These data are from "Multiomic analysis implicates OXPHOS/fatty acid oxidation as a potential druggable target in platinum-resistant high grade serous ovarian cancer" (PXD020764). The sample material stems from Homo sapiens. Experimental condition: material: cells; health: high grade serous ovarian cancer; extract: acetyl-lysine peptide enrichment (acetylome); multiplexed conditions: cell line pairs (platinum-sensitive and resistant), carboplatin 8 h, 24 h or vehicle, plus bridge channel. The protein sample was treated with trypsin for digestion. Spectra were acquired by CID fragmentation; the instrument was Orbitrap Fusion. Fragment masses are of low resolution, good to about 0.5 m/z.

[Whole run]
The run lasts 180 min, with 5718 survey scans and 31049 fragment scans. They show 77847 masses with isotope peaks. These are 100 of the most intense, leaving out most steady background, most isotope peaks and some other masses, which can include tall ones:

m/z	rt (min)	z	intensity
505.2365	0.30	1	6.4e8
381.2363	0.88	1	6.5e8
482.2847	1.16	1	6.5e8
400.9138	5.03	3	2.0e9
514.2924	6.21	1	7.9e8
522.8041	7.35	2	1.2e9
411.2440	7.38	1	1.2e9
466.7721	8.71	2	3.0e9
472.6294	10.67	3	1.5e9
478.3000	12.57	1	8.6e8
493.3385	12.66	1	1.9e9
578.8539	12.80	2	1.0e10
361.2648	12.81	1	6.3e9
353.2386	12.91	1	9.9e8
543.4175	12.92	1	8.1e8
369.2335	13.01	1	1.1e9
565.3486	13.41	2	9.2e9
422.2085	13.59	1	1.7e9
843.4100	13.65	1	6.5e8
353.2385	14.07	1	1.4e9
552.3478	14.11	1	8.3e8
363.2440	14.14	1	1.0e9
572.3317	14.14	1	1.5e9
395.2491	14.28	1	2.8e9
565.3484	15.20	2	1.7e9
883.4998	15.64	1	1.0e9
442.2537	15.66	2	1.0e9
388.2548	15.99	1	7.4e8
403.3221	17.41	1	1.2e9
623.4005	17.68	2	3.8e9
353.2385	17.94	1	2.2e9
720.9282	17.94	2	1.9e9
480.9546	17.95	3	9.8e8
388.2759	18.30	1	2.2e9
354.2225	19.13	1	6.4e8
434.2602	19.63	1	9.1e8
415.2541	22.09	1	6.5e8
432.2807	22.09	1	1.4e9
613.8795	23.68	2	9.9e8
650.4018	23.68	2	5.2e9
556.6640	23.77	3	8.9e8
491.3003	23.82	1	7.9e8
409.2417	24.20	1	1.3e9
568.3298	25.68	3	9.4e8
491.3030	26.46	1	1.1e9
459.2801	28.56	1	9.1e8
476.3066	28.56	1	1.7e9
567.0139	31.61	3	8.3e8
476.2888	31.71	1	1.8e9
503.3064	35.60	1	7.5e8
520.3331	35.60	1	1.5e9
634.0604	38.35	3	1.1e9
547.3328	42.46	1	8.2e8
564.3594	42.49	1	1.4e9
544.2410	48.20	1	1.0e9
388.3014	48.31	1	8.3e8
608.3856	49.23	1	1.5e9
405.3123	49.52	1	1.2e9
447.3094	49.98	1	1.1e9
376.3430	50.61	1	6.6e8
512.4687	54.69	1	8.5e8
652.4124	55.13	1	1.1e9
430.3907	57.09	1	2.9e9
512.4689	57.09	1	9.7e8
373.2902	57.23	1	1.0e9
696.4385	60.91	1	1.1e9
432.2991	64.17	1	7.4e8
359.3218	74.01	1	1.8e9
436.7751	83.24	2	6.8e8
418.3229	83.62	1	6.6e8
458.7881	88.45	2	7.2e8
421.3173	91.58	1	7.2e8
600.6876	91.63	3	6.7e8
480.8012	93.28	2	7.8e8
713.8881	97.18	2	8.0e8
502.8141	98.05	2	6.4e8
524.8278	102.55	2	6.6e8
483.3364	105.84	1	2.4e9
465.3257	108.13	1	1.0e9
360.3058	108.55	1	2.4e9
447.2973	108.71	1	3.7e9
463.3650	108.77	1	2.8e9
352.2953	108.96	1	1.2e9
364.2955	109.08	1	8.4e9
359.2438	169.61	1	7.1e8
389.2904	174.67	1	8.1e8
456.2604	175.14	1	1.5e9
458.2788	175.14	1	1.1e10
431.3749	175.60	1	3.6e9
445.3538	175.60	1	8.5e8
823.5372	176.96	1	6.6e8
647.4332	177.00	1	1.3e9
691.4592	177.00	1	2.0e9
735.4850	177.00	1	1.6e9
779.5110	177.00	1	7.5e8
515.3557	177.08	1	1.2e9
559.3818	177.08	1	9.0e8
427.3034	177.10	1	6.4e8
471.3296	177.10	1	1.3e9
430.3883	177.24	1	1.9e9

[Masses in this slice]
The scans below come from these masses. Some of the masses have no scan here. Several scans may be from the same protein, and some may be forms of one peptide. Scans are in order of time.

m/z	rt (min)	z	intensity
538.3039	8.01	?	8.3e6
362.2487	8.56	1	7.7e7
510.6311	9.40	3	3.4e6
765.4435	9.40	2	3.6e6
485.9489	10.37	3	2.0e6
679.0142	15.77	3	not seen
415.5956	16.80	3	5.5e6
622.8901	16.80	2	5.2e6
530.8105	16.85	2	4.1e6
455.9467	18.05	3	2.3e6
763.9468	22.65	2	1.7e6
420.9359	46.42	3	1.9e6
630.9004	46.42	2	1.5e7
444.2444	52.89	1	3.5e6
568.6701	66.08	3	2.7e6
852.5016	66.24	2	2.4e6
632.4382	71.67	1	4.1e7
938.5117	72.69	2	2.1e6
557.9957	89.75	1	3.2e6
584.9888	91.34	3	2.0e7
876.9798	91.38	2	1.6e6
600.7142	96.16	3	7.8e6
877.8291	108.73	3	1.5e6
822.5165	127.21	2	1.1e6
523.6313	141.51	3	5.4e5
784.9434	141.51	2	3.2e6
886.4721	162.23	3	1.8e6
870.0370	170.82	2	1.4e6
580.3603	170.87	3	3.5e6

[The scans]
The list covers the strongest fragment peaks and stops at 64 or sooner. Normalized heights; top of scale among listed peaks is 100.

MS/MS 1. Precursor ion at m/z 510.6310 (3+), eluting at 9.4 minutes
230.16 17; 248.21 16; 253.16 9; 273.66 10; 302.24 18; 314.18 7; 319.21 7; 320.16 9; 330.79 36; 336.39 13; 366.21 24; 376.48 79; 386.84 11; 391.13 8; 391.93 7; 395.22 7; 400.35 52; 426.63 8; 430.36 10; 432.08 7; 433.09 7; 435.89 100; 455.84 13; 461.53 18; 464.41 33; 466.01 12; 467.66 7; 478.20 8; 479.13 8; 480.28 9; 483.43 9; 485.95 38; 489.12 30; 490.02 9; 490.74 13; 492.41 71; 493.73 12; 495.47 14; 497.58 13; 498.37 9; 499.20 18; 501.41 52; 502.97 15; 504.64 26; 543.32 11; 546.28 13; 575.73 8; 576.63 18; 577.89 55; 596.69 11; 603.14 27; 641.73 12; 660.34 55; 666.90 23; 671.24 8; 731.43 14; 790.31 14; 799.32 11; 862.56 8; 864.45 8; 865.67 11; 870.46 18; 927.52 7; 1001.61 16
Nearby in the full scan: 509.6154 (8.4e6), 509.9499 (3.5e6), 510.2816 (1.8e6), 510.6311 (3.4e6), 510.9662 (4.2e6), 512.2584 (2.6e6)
Ranked matches:
* (tmt)-QGQQQAGGK(ac)K(tmt) (confidence 99%)
Peak identities: b6^2 at 435.89, y1 at 376.48, y4 at 660.34, b9^2 at 577.89, b5^2 at 400.35, y4^2 at 330.79, b7^2 at 464.41, parent-H2O^3 at 504.64, y5^2 at 366.21, b6 at 870.46, y3^2 at 302.24, y5 at 731.43, y2 at 546.28, b3 at 543.32, b5 at 799.32, y6^2 at 430.36, y2^2 at 273.66, b4 at 671.24, b5-H2O^2 at 391.13, b6-H2O^2 at 426.63, b7 at 927.52

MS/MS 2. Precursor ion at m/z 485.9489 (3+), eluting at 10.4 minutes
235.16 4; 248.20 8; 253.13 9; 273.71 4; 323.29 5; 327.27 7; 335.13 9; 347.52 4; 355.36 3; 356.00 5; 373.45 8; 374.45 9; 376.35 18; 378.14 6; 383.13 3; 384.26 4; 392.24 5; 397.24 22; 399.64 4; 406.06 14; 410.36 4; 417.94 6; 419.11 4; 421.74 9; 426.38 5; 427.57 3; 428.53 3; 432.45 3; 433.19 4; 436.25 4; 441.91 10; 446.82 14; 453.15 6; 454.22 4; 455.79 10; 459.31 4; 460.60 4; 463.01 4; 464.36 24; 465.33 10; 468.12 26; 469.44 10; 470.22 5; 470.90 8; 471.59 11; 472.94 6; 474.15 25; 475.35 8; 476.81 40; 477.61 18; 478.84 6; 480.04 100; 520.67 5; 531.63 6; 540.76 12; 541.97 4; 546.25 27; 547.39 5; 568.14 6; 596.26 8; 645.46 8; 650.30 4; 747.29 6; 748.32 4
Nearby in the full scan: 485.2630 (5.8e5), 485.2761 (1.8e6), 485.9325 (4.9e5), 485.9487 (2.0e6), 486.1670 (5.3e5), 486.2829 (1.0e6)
Ranked matches:
* (tmt)-NNHDTVK(ac)K(tmt) (confidence 90%)
Peak identities: parent-H2O^3 at 480.04, y2 at 546.25, b5-H2O^2 at 397.24, y1 at 376.35, b5^2 at 406.06, b6-H2O^2 at 446.82, b7^2 at 540.76, b6^2 at 455.79, y3 at 645.46, y2 13C at 547.39

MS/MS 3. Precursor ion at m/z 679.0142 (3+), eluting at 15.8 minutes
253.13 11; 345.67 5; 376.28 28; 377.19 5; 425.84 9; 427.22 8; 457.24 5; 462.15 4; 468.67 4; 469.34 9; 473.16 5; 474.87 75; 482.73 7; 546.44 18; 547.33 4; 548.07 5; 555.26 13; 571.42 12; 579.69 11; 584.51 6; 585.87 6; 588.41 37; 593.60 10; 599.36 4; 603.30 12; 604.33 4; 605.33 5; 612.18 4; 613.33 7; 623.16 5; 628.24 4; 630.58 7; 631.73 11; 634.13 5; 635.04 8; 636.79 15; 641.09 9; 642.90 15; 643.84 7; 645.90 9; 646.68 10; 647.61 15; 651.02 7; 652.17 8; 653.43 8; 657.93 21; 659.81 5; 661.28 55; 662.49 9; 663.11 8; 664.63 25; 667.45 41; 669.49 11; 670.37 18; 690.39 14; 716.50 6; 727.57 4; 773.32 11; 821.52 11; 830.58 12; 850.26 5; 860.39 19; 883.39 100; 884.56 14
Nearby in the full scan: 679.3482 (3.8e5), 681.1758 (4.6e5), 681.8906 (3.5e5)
Ranked matches:
* (tmt)-AGVNSDSPNNC(cam)SGK(ac)K(tmt) (confidence 99%)
Peak identities: y8^2 at 588.41, y1 at 376.28, b7 at 860.39, y2 at 546.44, y4 at 690.39, y3 at 603.30, b14^2 or y13-H2O^2 at 830.58, b4 at 571.42, b6 at 773.32, b14-H2O^2 at 821.52, y9^2 at 631.73, b10^2 at 593.60, y5^2 at 425.84, y1 13C at 377.19, b3 at 457.24, y2 13C at 547.33, y3 13C at 604.33

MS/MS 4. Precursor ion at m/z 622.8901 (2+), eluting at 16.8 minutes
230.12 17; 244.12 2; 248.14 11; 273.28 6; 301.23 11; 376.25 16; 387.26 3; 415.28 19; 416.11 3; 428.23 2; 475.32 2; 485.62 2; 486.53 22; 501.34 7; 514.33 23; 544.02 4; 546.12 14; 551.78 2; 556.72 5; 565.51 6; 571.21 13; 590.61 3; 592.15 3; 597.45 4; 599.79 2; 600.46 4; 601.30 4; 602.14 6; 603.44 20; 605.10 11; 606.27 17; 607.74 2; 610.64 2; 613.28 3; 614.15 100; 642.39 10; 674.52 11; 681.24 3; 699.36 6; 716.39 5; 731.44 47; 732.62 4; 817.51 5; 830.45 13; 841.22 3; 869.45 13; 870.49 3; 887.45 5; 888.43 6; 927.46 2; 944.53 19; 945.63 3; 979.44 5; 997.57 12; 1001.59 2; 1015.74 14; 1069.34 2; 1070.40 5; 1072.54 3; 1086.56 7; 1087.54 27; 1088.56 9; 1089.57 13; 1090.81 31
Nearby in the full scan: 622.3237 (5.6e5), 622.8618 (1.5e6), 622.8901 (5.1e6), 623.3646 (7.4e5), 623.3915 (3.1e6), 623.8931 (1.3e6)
Ranked matches:
* (tmt)-ANVGAGK(ac)K(tmt) (confidence 99%)
Peak identities: parent-H2O^2 at 614.15, y5 at 731.44, b3 at 514.33, y3 at 603.44, y7 at 944.53, b2 at 415.28, y1 at 376.25, b4 at 571.21, b7 at 869.45, y6 at 830.45, y4 at 674.52, b1 at 301.23, b5 at 642.39, a1 at 273.28, b6 at 699.36, y5 13C at 732.62, a2 at 387.26, b2 13C at 416.11, y7 13C at 945.63, b7 13C at 870.49, y7-NH3 at 927.46

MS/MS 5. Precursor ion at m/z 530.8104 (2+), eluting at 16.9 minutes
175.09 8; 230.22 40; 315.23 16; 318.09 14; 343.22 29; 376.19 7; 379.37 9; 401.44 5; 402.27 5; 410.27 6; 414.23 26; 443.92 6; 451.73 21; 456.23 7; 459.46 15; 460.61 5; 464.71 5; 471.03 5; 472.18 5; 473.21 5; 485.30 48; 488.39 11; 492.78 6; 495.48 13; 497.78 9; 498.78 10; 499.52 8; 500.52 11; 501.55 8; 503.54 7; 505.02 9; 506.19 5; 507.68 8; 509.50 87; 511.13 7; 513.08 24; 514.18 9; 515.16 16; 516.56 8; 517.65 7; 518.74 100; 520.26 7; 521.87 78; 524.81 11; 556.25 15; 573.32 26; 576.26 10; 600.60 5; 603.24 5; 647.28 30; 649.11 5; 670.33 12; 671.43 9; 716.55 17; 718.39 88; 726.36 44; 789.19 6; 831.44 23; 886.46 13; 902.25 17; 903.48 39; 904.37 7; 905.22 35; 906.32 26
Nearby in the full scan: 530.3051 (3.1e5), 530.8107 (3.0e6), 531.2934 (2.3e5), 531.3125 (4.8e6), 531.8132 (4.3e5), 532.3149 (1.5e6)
Ranked matches:
* (tmt)-LAAAK(ac)C(cam)R (confidence 90%)
* (tmt)-IAAAK(ac)C(cam)R (confidence 10%)
Mass alone cannot separate the I and L versions.
Peak identities for the first candidate: y6 at 718.39, parent-H2O^2 at 521.87, b3 at 485.30, b5 at 726.36, y5 at 647.28, b1 at 343.22, b2 at 414.23, a1 at 315.23, b4 at 556.25, y2-NH3 at 318.09, b6 at 886.46, y4 at 576.26, y1 at 175.09

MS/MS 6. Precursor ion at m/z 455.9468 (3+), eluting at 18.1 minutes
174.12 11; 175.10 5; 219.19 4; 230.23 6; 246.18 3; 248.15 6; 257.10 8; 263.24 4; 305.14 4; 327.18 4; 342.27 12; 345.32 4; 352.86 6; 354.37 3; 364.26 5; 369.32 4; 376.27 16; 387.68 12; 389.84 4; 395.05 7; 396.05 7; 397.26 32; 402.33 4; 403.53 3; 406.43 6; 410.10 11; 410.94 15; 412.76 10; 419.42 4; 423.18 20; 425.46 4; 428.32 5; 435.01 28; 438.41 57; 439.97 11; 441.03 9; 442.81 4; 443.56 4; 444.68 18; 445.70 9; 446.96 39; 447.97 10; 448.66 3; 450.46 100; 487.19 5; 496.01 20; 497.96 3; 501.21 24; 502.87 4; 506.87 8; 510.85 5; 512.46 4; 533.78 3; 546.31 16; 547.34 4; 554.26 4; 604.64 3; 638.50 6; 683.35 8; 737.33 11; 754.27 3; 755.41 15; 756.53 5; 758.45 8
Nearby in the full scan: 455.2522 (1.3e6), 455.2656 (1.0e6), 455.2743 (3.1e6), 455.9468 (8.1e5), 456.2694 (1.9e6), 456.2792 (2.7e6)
Ranked matches: not identified

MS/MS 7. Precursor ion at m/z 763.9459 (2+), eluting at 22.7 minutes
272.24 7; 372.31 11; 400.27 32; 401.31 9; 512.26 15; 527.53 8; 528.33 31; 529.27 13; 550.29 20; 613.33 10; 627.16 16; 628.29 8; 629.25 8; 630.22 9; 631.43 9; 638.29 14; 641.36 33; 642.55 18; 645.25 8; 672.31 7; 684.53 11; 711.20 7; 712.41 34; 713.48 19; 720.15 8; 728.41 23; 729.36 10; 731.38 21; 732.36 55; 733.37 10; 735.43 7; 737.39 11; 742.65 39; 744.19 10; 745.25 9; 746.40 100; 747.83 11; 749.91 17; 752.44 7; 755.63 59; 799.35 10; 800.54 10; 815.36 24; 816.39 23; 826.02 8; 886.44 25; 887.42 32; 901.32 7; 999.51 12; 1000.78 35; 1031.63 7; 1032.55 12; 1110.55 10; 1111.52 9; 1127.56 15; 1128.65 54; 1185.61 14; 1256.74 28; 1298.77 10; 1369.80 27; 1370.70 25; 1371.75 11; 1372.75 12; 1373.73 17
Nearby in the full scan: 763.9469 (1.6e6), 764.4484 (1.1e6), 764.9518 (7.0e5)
Ranked matches: no peptide assigned

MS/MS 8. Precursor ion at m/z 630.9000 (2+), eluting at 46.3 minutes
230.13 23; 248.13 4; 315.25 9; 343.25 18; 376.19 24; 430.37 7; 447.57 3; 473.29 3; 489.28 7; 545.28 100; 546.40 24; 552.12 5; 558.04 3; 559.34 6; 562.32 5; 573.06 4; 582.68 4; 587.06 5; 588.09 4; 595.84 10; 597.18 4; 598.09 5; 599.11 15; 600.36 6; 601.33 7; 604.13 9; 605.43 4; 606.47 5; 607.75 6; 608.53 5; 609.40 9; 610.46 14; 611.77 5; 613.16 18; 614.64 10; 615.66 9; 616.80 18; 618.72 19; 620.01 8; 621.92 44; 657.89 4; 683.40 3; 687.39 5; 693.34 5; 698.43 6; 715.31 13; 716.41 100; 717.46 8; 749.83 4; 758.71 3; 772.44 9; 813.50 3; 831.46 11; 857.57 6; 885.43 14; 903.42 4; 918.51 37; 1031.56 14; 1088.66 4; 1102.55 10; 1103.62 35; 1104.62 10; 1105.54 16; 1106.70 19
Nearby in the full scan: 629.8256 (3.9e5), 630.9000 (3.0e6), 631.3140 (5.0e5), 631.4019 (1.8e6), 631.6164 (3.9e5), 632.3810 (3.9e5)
Ranked matches:
* (tmt)-LSDK(ac)GLK(tmt) (confidence 99%)
Peak identities: y4 at 716.41, b3 at 545.28, parent-H2O^2 at 621.92, y6 at 918.51, y1 at 376.19, b1 at 343.25, b6 at 885.43, b4 at 715.31, y5 at 831.46, a1 at 315.25, b5 at 772.44, y4 13C at 717.46, b2 at 430.37, y2 at 489.28, a6 at 857.57, a4 at 687.39, y5-H2O at 813.50

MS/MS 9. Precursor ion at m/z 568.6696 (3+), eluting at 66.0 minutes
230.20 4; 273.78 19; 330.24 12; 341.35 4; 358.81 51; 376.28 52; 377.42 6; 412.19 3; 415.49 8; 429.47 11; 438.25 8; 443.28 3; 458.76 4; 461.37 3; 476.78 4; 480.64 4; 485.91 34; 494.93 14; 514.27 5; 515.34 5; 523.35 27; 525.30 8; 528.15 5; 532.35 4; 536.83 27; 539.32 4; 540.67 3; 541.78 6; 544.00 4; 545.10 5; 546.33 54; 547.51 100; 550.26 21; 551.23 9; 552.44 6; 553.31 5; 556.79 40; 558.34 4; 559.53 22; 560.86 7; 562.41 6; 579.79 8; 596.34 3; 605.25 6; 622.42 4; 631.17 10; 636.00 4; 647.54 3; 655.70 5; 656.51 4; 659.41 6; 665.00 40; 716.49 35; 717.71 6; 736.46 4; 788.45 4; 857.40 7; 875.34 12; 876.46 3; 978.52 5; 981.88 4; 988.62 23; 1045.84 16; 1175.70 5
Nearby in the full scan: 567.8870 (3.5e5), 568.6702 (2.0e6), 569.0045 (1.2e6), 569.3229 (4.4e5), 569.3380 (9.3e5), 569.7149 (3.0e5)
Ranked matches:
* (tmt)-TDLDNSIGIK(ac)K(tmt) (confidence 99%)
Peak identities: y2 at 546.33, y1 at 376.28, y4^2 at 358.81, b10^2 at 665.00, y4 at 716.49, b7-H2O^2 at 485.91, b8^2 at 523.35, b7 at 988.62, b3 at 559.53, y2^2 at 273.78, b7^2 at 494.93, b6 at 875.34, y3^2 at 330.24, b6-H2O^2 at 429.47, y5^2 at 415.49, b6^2 at 438.25, b9^2 at 579.79, b6-H2O at 857.40, y1 13C at 377.42, y3 at 659.41, b5 at 788.45, b6 13C at 876.46

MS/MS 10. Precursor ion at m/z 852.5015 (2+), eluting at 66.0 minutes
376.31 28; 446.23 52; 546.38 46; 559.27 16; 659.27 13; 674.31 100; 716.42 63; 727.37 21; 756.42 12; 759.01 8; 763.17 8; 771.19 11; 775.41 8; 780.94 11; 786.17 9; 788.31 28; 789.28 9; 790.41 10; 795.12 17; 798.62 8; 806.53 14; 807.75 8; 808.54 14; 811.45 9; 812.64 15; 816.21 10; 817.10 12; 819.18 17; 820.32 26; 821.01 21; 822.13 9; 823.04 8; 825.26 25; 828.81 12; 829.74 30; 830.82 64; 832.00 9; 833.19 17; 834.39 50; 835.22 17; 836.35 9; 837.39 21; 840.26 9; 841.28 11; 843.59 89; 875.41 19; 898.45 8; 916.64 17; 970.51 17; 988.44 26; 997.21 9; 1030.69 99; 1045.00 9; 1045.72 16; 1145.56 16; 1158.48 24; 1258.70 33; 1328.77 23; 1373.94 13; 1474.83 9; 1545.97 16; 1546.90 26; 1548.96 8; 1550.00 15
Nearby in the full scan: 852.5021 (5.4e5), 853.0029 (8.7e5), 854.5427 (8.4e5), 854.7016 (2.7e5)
The same neutral mass as scan 9, at another charge and at about the same time. Recurring here: that scan's b3, b5, b6, b7, y1, y2, y3 and y4.
Ranked matches:
* (tmt)-TDLDNSIGIK(ac)K(tmt) (confidence 99%)
Peak identities: b4 at 674.31, y7 at 1030.69, parent-H2O^2 at 843.59, y4 at 716.42, b2 at 446.23, y2 at 546.38, y9 at 1258.70, y5 at 829.74, y1 at 376.31, b5 at 788.31, b7 at 988.44, b9 at 1158.48, b10 at 1328.77, b6 at 875.41, y6 at 916.64, b7-H2O at 970.51, b8 at 1045.72, b3 at 559.27, y8 at 1145.56, y10 at 1373.94, y3 at 659.27, b5 13C at 789.28

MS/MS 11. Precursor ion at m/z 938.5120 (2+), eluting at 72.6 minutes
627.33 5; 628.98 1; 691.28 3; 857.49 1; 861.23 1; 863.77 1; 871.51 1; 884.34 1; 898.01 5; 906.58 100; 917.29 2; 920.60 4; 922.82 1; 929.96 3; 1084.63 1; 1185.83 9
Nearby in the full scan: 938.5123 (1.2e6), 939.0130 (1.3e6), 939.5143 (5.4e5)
Ranked matches:
* (tmt)-QM(ox)ADTGK(ac)LNTLLQR (confidence 60%)
* another sequence or form (confidence 40%)
Peak identities: y10 at 1185.83, b4 at 691.28

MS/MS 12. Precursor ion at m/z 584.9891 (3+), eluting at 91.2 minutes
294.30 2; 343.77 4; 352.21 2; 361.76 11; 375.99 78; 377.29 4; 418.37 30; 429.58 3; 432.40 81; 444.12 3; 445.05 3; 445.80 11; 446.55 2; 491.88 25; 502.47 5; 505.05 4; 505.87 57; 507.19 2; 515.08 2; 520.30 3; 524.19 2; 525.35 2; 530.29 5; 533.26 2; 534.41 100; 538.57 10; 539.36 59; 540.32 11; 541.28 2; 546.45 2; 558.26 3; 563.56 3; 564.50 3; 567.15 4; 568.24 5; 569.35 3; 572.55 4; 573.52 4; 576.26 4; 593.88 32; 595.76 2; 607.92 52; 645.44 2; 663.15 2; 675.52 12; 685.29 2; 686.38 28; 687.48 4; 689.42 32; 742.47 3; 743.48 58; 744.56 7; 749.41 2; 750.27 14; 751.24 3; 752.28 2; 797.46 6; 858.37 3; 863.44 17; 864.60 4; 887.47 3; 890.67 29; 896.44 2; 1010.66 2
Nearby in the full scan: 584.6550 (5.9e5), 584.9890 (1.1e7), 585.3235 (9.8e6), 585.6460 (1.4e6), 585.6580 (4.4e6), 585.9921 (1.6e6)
Ranked matches:
* (tmt)-YHGYIFGFYK(tmt) (confidence 99%)
Peak identities: b7^2 at 534.41, b5^2 at 432.40, b4^2 at 375.99, y2 at 539.36, y4 at 743.48, b6^2 at 505.87, b8^2 at 607.92, b9^2 at 689.42, y5 at 890.67, y3 at 686.38, b5 at 863.44, b4 at 750.27, y5^2 at 445.80, y2 13C at 540.32, y4 13C at 744.56, b2 at 530.29, y3 13C at 687.48, b5 13C at 864.60, b4 13C at 751.24

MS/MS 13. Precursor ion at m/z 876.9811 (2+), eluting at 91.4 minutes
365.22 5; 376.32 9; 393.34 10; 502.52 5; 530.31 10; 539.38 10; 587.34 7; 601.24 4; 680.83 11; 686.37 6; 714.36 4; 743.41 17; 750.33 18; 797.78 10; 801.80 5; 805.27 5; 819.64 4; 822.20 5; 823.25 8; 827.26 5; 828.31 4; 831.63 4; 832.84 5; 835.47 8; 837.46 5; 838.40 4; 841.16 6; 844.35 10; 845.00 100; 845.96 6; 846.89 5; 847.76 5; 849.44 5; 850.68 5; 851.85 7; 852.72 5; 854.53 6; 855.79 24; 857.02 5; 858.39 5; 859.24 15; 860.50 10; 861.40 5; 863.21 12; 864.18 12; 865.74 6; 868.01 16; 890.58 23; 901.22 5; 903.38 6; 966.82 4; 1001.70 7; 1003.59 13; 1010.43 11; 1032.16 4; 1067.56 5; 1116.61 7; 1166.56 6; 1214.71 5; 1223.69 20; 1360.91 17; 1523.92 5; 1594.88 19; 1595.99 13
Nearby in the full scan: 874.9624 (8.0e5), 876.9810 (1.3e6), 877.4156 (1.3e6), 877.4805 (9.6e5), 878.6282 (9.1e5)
The same neutral mass as scan 12, at another charge and at about the same time. The peaks in common include that scan's b2, b4, y2, y3, y4 and y5.
Ranked matches:
* (tmt)-YHGYIFGFYK(tmt) (confidence 99%)
Peak identities: y5 at 890.58, y8 at 1223.69, b4 at 750.33, y4 at 743.41, y9 at 1360.91, parent-H2O^2 at 868.01, y6 at 1003.59, y9^2 at 680.83, b6 at 1010.43, b1 at 393.34, y2 at 539.38, b2 at 530.31, y1 at 376.32, a5 at 835.47, b3 at 587.34, y3 at 686.37, y7 at 1166.56, b8 at 1214.71, b7 at 1067.56, a1 at 365.22

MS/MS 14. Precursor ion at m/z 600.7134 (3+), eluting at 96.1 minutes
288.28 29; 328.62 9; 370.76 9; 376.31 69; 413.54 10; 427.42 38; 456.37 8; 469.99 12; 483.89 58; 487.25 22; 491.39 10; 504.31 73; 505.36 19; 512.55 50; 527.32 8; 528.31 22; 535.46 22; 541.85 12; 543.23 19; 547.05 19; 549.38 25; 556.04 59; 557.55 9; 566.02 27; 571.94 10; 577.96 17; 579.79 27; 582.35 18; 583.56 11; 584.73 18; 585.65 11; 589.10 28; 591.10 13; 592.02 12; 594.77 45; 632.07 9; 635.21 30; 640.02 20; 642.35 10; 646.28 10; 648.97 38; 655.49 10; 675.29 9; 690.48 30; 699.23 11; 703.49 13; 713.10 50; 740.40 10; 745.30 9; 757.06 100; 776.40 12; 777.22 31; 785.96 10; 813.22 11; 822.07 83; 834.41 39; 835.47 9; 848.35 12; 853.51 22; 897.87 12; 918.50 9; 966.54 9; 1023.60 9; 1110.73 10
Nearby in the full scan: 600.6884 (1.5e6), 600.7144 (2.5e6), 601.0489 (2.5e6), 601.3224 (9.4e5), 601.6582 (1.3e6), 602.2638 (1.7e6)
Ranked matches:
* (tmt)-RVVGVLLGSWQK(tmt) (confidence 99%)
Peak identities: y2 at 504.31, y1 at 376.31, b9^2 at 556.04, b7^2 at 483.89, b11^2 at 713.10, b8^2 at 512.55, parent-H2O^3 at 594.77, y5 at 834.41, b10^2 at 648.97, b6^2 at 427.42, y4 at 777.22, y3 at 690.48, y2-NH3 at 487.25, b6 at 853.51, b10-H2O^2 at 640.02, y2 13C at 505.36, b5 at 740.40, b9 at 1110.73, b7 at 966.54, b5^2 at 370.76, y5 13C at 835.47, b8 at 1023.60

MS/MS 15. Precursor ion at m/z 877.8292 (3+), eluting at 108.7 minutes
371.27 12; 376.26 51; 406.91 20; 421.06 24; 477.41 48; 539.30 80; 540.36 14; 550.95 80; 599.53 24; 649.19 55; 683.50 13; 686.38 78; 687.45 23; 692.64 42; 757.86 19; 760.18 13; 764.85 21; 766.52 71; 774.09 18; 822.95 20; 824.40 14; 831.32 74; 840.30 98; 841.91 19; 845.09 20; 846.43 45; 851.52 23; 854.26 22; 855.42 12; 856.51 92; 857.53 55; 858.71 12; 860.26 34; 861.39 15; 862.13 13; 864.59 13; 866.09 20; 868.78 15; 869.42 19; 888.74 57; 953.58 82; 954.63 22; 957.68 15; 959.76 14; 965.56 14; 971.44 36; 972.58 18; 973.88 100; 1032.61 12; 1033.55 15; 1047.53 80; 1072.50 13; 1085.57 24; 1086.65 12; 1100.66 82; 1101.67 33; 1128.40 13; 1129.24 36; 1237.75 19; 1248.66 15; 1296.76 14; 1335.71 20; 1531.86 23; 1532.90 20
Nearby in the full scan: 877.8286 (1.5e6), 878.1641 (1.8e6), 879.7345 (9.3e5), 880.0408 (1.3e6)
Ranked matches:
* (tmt)-RLNQVIFPVSYNDK(ac)FYK(tmt) (confidence 99%)
Peak identities: b14^2 at 973.88, y11^2 at 840.30, y4 at 856.51, b7 at 1100.66, b6 at 953.58, y2 at 539.30, b15^2 at 1047.53, b7^2 at 550.95, y3 at 686.38, b12^2 at 831.32, y10^2 at 766.52, b13^2 at 888.74, y4 13C at 857.53, b9^2 at 649.19, y1 at 376.26, b6^2 at 477.41, b10^2 at 692.64, y5 at 971.44, b7 13C at 1101.67, b5^2 at 421.06, b8^2 at 599.53, y6 at 1085.57, y3 13C at 687.45, y10 at 1531.86, b6 13C at 954.63, y8 at 1335.71, y10 13C at 1532.90, y5 13C at 972.58, b11^2 at 774.09, y7 at 1248.66, y2 13C at 540.36, b9 at 1296.76, b10-H2O^2 at 683.50, y6 13C at 1086.65, b4^2 at 371.27

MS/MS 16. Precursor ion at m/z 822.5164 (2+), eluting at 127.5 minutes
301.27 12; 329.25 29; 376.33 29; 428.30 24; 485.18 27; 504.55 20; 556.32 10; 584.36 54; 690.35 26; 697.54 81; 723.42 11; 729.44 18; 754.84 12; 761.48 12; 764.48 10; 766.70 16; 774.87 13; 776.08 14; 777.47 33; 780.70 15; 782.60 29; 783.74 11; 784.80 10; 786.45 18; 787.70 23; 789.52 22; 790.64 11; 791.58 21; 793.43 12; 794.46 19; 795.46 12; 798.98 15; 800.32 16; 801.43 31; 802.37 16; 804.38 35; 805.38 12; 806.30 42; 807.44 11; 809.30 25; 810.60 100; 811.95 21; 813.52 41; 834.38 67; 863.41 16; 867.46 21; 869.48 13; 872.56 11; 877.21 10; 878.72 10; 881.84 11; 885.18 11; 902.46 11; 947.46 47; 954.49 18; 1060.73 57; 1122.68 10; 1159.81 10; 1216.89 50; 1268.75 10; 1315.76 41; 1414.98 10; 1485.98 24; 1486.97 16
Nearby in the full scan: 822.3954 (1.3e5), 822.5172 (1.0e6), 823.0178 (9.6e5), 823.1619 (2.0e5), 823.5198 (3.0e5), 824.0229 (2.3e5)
Against scan 14, this peptide measures about 156.10 Da lighter. Shared peaks include scan 14's y1, y2, y3, y4 and y5. Moved by the same mass: scan 14's b5 to 584.36 (b4 here), b6 to 697.54 (b5 here), b7 to 810.60 (b6 here), b8 to 867.46 (b7 here), b9 to 954.49 (b8 here).
Ranked matches:
* (tmt)-VVGVLLGSWQK(tmt) (confidence 99%)
Peak identities: b6 at 810.60, b5 at 697.54, y5 at 834.38, y7 at 1060.73, b4 at 584.36, y9 at 1216.89, y6 at 947.46, y10 at 1315.76, parent-H2O^2 at 813.52, y4 at 777.47, y1 at 376.33, b1 at 329.25, b3 at 485.18, y3 at 690.35, b2 at 428.30, b7 at 867.46, y2 at 504.55, b8 at 954.49, a1 at 301.27, a4 at 556.32, y8 at 1159.81, b10 at 1268.75, b9-H2O at 1122.68

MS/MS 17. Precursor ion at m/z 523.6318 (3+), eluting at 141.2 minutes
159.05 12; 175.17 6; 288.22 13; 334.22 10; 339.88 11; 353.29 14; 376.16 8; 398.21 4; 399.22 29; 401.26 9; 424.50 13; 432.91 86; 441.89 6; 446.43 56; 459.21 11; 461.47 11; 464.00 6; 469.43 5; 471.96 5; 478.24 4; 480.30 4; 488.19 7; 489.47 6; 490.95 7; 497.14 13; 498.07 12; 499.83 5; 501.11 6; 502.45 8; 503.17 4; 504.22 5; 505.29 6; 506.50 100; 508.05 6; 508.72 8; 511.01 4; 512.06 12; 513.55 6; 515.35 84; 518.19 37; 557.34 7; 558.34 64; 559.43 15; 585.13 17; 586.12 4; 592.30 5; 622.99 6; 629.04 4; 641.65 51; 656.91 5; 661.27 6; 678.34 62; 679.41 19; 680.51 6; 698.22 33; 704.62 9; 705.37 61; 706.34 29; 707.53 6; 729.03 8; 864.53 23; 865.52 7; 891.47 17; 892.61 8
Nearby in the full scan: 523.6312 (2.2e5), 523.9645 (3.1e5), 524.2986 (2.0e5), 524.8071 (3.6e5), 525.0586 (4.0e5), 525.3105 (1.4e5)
Ranked matches:
* (tmt)-GTAVFWYNLLR (confidence 99%)
Peak identities: y7^2 at 506.50, y6^2 at 432.91, y4 at 515.35, b4 at 558.34, y5 at 678.34, b5 at 705.37, b6^2 at 446.43, b9^2 or y10^2 at 641.65, b10^2 at 698.22, b5 13C at 706.34, y6 at 864.53, y5 13C at 679.41, b8^2 at 585.13, b6 at 891.47, b4 13C at 559.43, b5^2 at 353.29, y2 at 288.22, imm W at 159.05, b3 at 459.21, y5^2 at 339.88, y3 at 401.26, b6 13C at 892.61, y6 13C at 865.52, y1 at 175.17

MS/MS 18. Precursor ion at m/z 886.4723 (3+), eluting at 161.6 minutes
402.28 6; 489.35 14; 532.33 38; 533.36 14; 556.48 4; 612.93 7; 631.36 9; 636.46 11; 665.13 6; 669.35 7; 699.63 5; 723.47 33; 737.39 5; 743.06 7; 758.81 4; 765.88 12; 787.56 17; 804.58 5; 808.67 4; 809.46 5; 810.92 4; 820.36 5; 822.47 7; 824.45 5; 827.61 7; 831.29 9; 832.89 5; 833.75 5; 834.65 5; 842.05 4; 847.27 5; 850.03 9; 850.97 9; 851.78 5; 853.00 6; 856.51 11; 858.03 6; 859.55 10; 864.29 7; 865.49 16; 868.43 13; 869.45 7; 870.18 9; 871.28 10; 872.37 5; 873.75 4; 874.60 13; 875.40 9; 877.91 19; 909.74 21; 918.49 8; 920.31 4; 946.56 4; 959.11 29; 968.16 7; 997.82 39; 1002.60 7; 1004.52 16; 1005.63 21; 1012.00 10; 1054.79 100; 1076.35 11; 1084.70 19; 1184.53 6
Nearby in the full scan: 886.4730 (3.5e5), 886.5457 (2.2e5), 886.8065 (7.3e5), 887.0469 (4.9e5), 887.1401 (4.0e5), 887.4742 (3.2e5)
Ranked matches:
* (tmt)-ILELEGISPEYFQSVSFSGK(ac)R (confidence 99%)
Peak identities: b7 at 997.82, y6 at 723.47, b15-H2O^2 at 959.11, b14-H2O^2 or y8 at 909.74, b8 at 1084.70, y13^2 at 787.56, y4 at 489.35, b17-H2O^2 at 1076.35, y5 at 636.46, b16^2 at 1012.00, y14^2 at 831.29, b14^2 at 918.49, b15^2 at 968.16, b5 at 827.61, b16-H2O^2 at 1002.60, y3 at 402.28, y7-H2O at 804.58

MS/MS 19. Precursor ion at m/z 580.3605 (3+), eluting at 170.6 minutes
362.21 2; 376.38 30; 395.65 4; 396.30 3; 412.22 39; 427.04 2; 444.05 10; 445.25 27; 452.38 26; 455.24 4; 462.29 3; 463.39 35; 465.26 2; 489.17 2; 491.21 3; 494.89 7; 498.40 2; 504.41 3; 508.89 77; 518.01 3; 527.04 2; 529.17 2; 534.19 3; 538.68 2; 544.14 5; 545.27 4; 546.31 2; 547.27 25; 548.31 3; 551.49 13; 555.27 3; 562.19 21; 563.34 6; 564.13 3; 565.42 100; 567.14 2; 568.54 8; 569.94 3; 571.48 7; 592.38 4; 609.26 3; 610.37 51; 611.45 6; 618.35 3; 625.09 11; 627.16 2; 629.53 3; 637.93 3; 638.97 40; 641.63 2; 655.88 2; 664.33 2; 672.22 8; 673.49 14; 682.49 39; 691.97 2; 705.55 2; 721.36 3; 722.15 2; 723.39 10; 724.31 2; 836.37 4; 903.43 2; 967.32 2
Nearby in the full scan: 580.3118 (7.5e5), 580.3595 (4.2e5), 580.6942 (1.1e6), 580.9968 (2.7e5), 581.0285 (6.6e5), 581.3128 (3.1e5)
Ranked matches:
* (tmt)-YHFLILLFSK(tmt) (confidence 99%)
Peak identities: b7^2 at 565.42, b6^2 at 508.89, y3 at 610.37, b8^2 at 638.97, b9^2 at 682.49, y2 at 463.39, y1 at 376.38, y2-H2O at 445.25, b5^2 at 452.38, b9-H2O^2 at 673.49, y4 at 723.39, y3 13C at 611.45, y3-H2O at 592.38, b5 at 903.43, y4 13C at 724.31

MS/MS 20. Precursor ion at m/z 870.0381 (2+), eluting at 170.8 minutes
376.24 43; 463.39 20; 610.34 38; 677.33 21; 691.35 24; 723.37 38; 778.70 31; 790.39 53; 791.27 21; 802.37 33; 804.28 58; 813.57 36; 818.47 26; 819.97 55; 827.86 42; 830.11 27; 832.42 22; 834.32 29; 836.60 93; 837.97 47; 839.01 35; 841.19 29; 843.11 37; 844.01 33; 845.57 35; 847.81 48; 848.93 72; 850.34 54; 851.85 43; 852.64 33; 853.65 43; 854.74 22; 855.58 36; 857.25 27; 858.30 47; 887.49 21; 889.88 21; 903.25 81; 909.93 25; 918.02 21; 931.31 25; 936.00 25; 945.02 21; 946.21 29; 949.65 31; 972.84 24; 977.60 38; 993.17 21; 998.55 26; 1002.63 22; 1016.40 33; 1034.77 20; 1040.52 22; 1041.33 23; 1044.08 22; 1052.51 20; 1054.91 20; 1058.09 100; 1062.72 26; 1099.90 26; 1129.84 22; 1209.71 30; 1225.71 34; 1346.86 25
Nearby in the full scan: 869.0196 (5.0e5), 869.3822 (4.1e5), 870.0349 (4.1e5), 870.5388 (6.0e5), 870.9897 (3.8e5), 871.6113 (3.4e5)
Same neutral mass as scan 19, at another charge and at about the same time. Recurring here: that scan's y1, y2, y3 and y4.
Ranked matches:
* (tmt)-YHFLILLFSK(tmt) (confidence 99%)
Peak identities: y5 at 836.60, b4 at 790.39, y1 at 376.24, y4 at 723.37, y3 at 610.34, y6 at 949.65, y8 at 1209.71, b6-H2O at 998.55, y7 at 1062.72, y5-H2O at 818.47, y9 at 1346.86, b3 at 677.33, b4 13C at 791.27, y2 at 463.39

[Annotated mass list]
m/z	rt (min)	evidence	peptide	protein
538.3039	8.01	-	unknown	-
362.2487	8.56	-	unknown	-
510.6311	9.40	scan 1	(tmt)-QGQQQAGGK(ac)K(tmt)	HNRNPU
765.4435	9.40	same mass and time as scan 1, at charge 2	(tmt)-QGQQQAGGK(ac)K(tmt)	HNRNPU
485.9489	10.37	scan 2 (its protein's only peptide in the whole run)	(tmt)-NNHDTVK(ac)K(tmt)	ZNF592 (rests on one peptide)
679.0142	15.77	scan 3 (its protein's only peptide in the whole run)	(tmt)-AGVNSDSPNNC(cam)SGK(ac)K(tmt)	KDM3A (rests on one peptide)
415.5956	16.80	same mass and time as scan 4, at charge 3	(tmt)-ANVGAGK(ac)K(tmt)	RPS24
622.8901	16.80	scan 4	(tmt)-ANVGAGK(ac)K(tmt)	RPS24
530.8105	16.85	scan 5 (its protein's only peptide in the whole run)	(tmt)-LAAAK(ac)C(cam)R	FOSL2 (or a close relative) (rests on one peptide)
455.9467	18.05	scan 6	unknown	-
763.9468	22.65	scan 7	unknown	-
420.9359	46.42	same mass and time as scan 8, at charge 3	(tmt)-LSDK(ac)GLK(tmt)	HNRNPU
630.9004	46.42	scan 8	(tmt)-LSDK(ac)GLK(tmt)	HNRNPU
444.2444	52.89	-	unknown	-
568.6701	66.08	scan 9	(tmt)-TDLDNSIGIK(ac)K(tmt)	ESF1
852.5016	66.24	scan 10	(tmt)-TDLDNSIGIK(ac)K(tmt)	ESF1
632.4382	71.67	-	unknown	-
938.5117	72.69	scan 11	(tmt)-QM(ox)ADTGK(ac)LNTLLQR (uncertain)	HNRNPU, if the peptide is right
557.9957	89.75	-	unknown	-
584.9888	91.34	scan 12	(tmt)-YHGYIFGFYK(tmt)	HEXB
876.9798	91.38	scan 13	(tmt)-YHGYIFGFYK(tmt)	HEXB
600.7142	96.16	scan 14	(tmt)-RVVGVLLGSWQK(tmt)	PSMD7
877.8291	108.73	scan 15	(tmt)-RLNQVIFPVSYNDK(ac)FYK(tmt)	NAA50
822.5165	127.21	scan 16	(tmt)-VVGVLLGSWQK(tmt)	PSMD7
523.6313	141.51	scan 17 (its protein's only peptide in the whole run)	(tmt)-GTAVFWYNLLR	P4HA2 (rests on one peptide)
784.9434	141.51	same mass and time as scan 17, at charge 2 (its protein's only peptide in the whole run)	(tmt)-GTAVFWYNLLR	P4HA2 (rests on one peptide)
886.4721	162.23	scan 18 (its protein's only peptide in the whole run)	(tmt)-ILELEGISPEYFQSVSFSGK(ac)R	MBIP (rests on one peptide)
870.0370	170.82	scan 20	(tmt)-YHFLILLFSK(tmt)	SSRP1
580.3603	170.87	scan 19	(tmt)-YHFLILLFSK(tmt)	SSRP1

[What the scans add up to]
- Scans 1 and 8: 2 peptides of Heterogeneous nuclear ribonucleoprotein U (HNRNPU, Q00839). These scans cover residues 25-31 and 205-214 of its 825 residues. Scan 11 may belong here too.
- Scans 14 and 16: 2 peptides of 26S proteasome non-ATPase regulatory subunit 7 (PSMD7, P51665). These scans cover residues 34-45 of its 324 residues.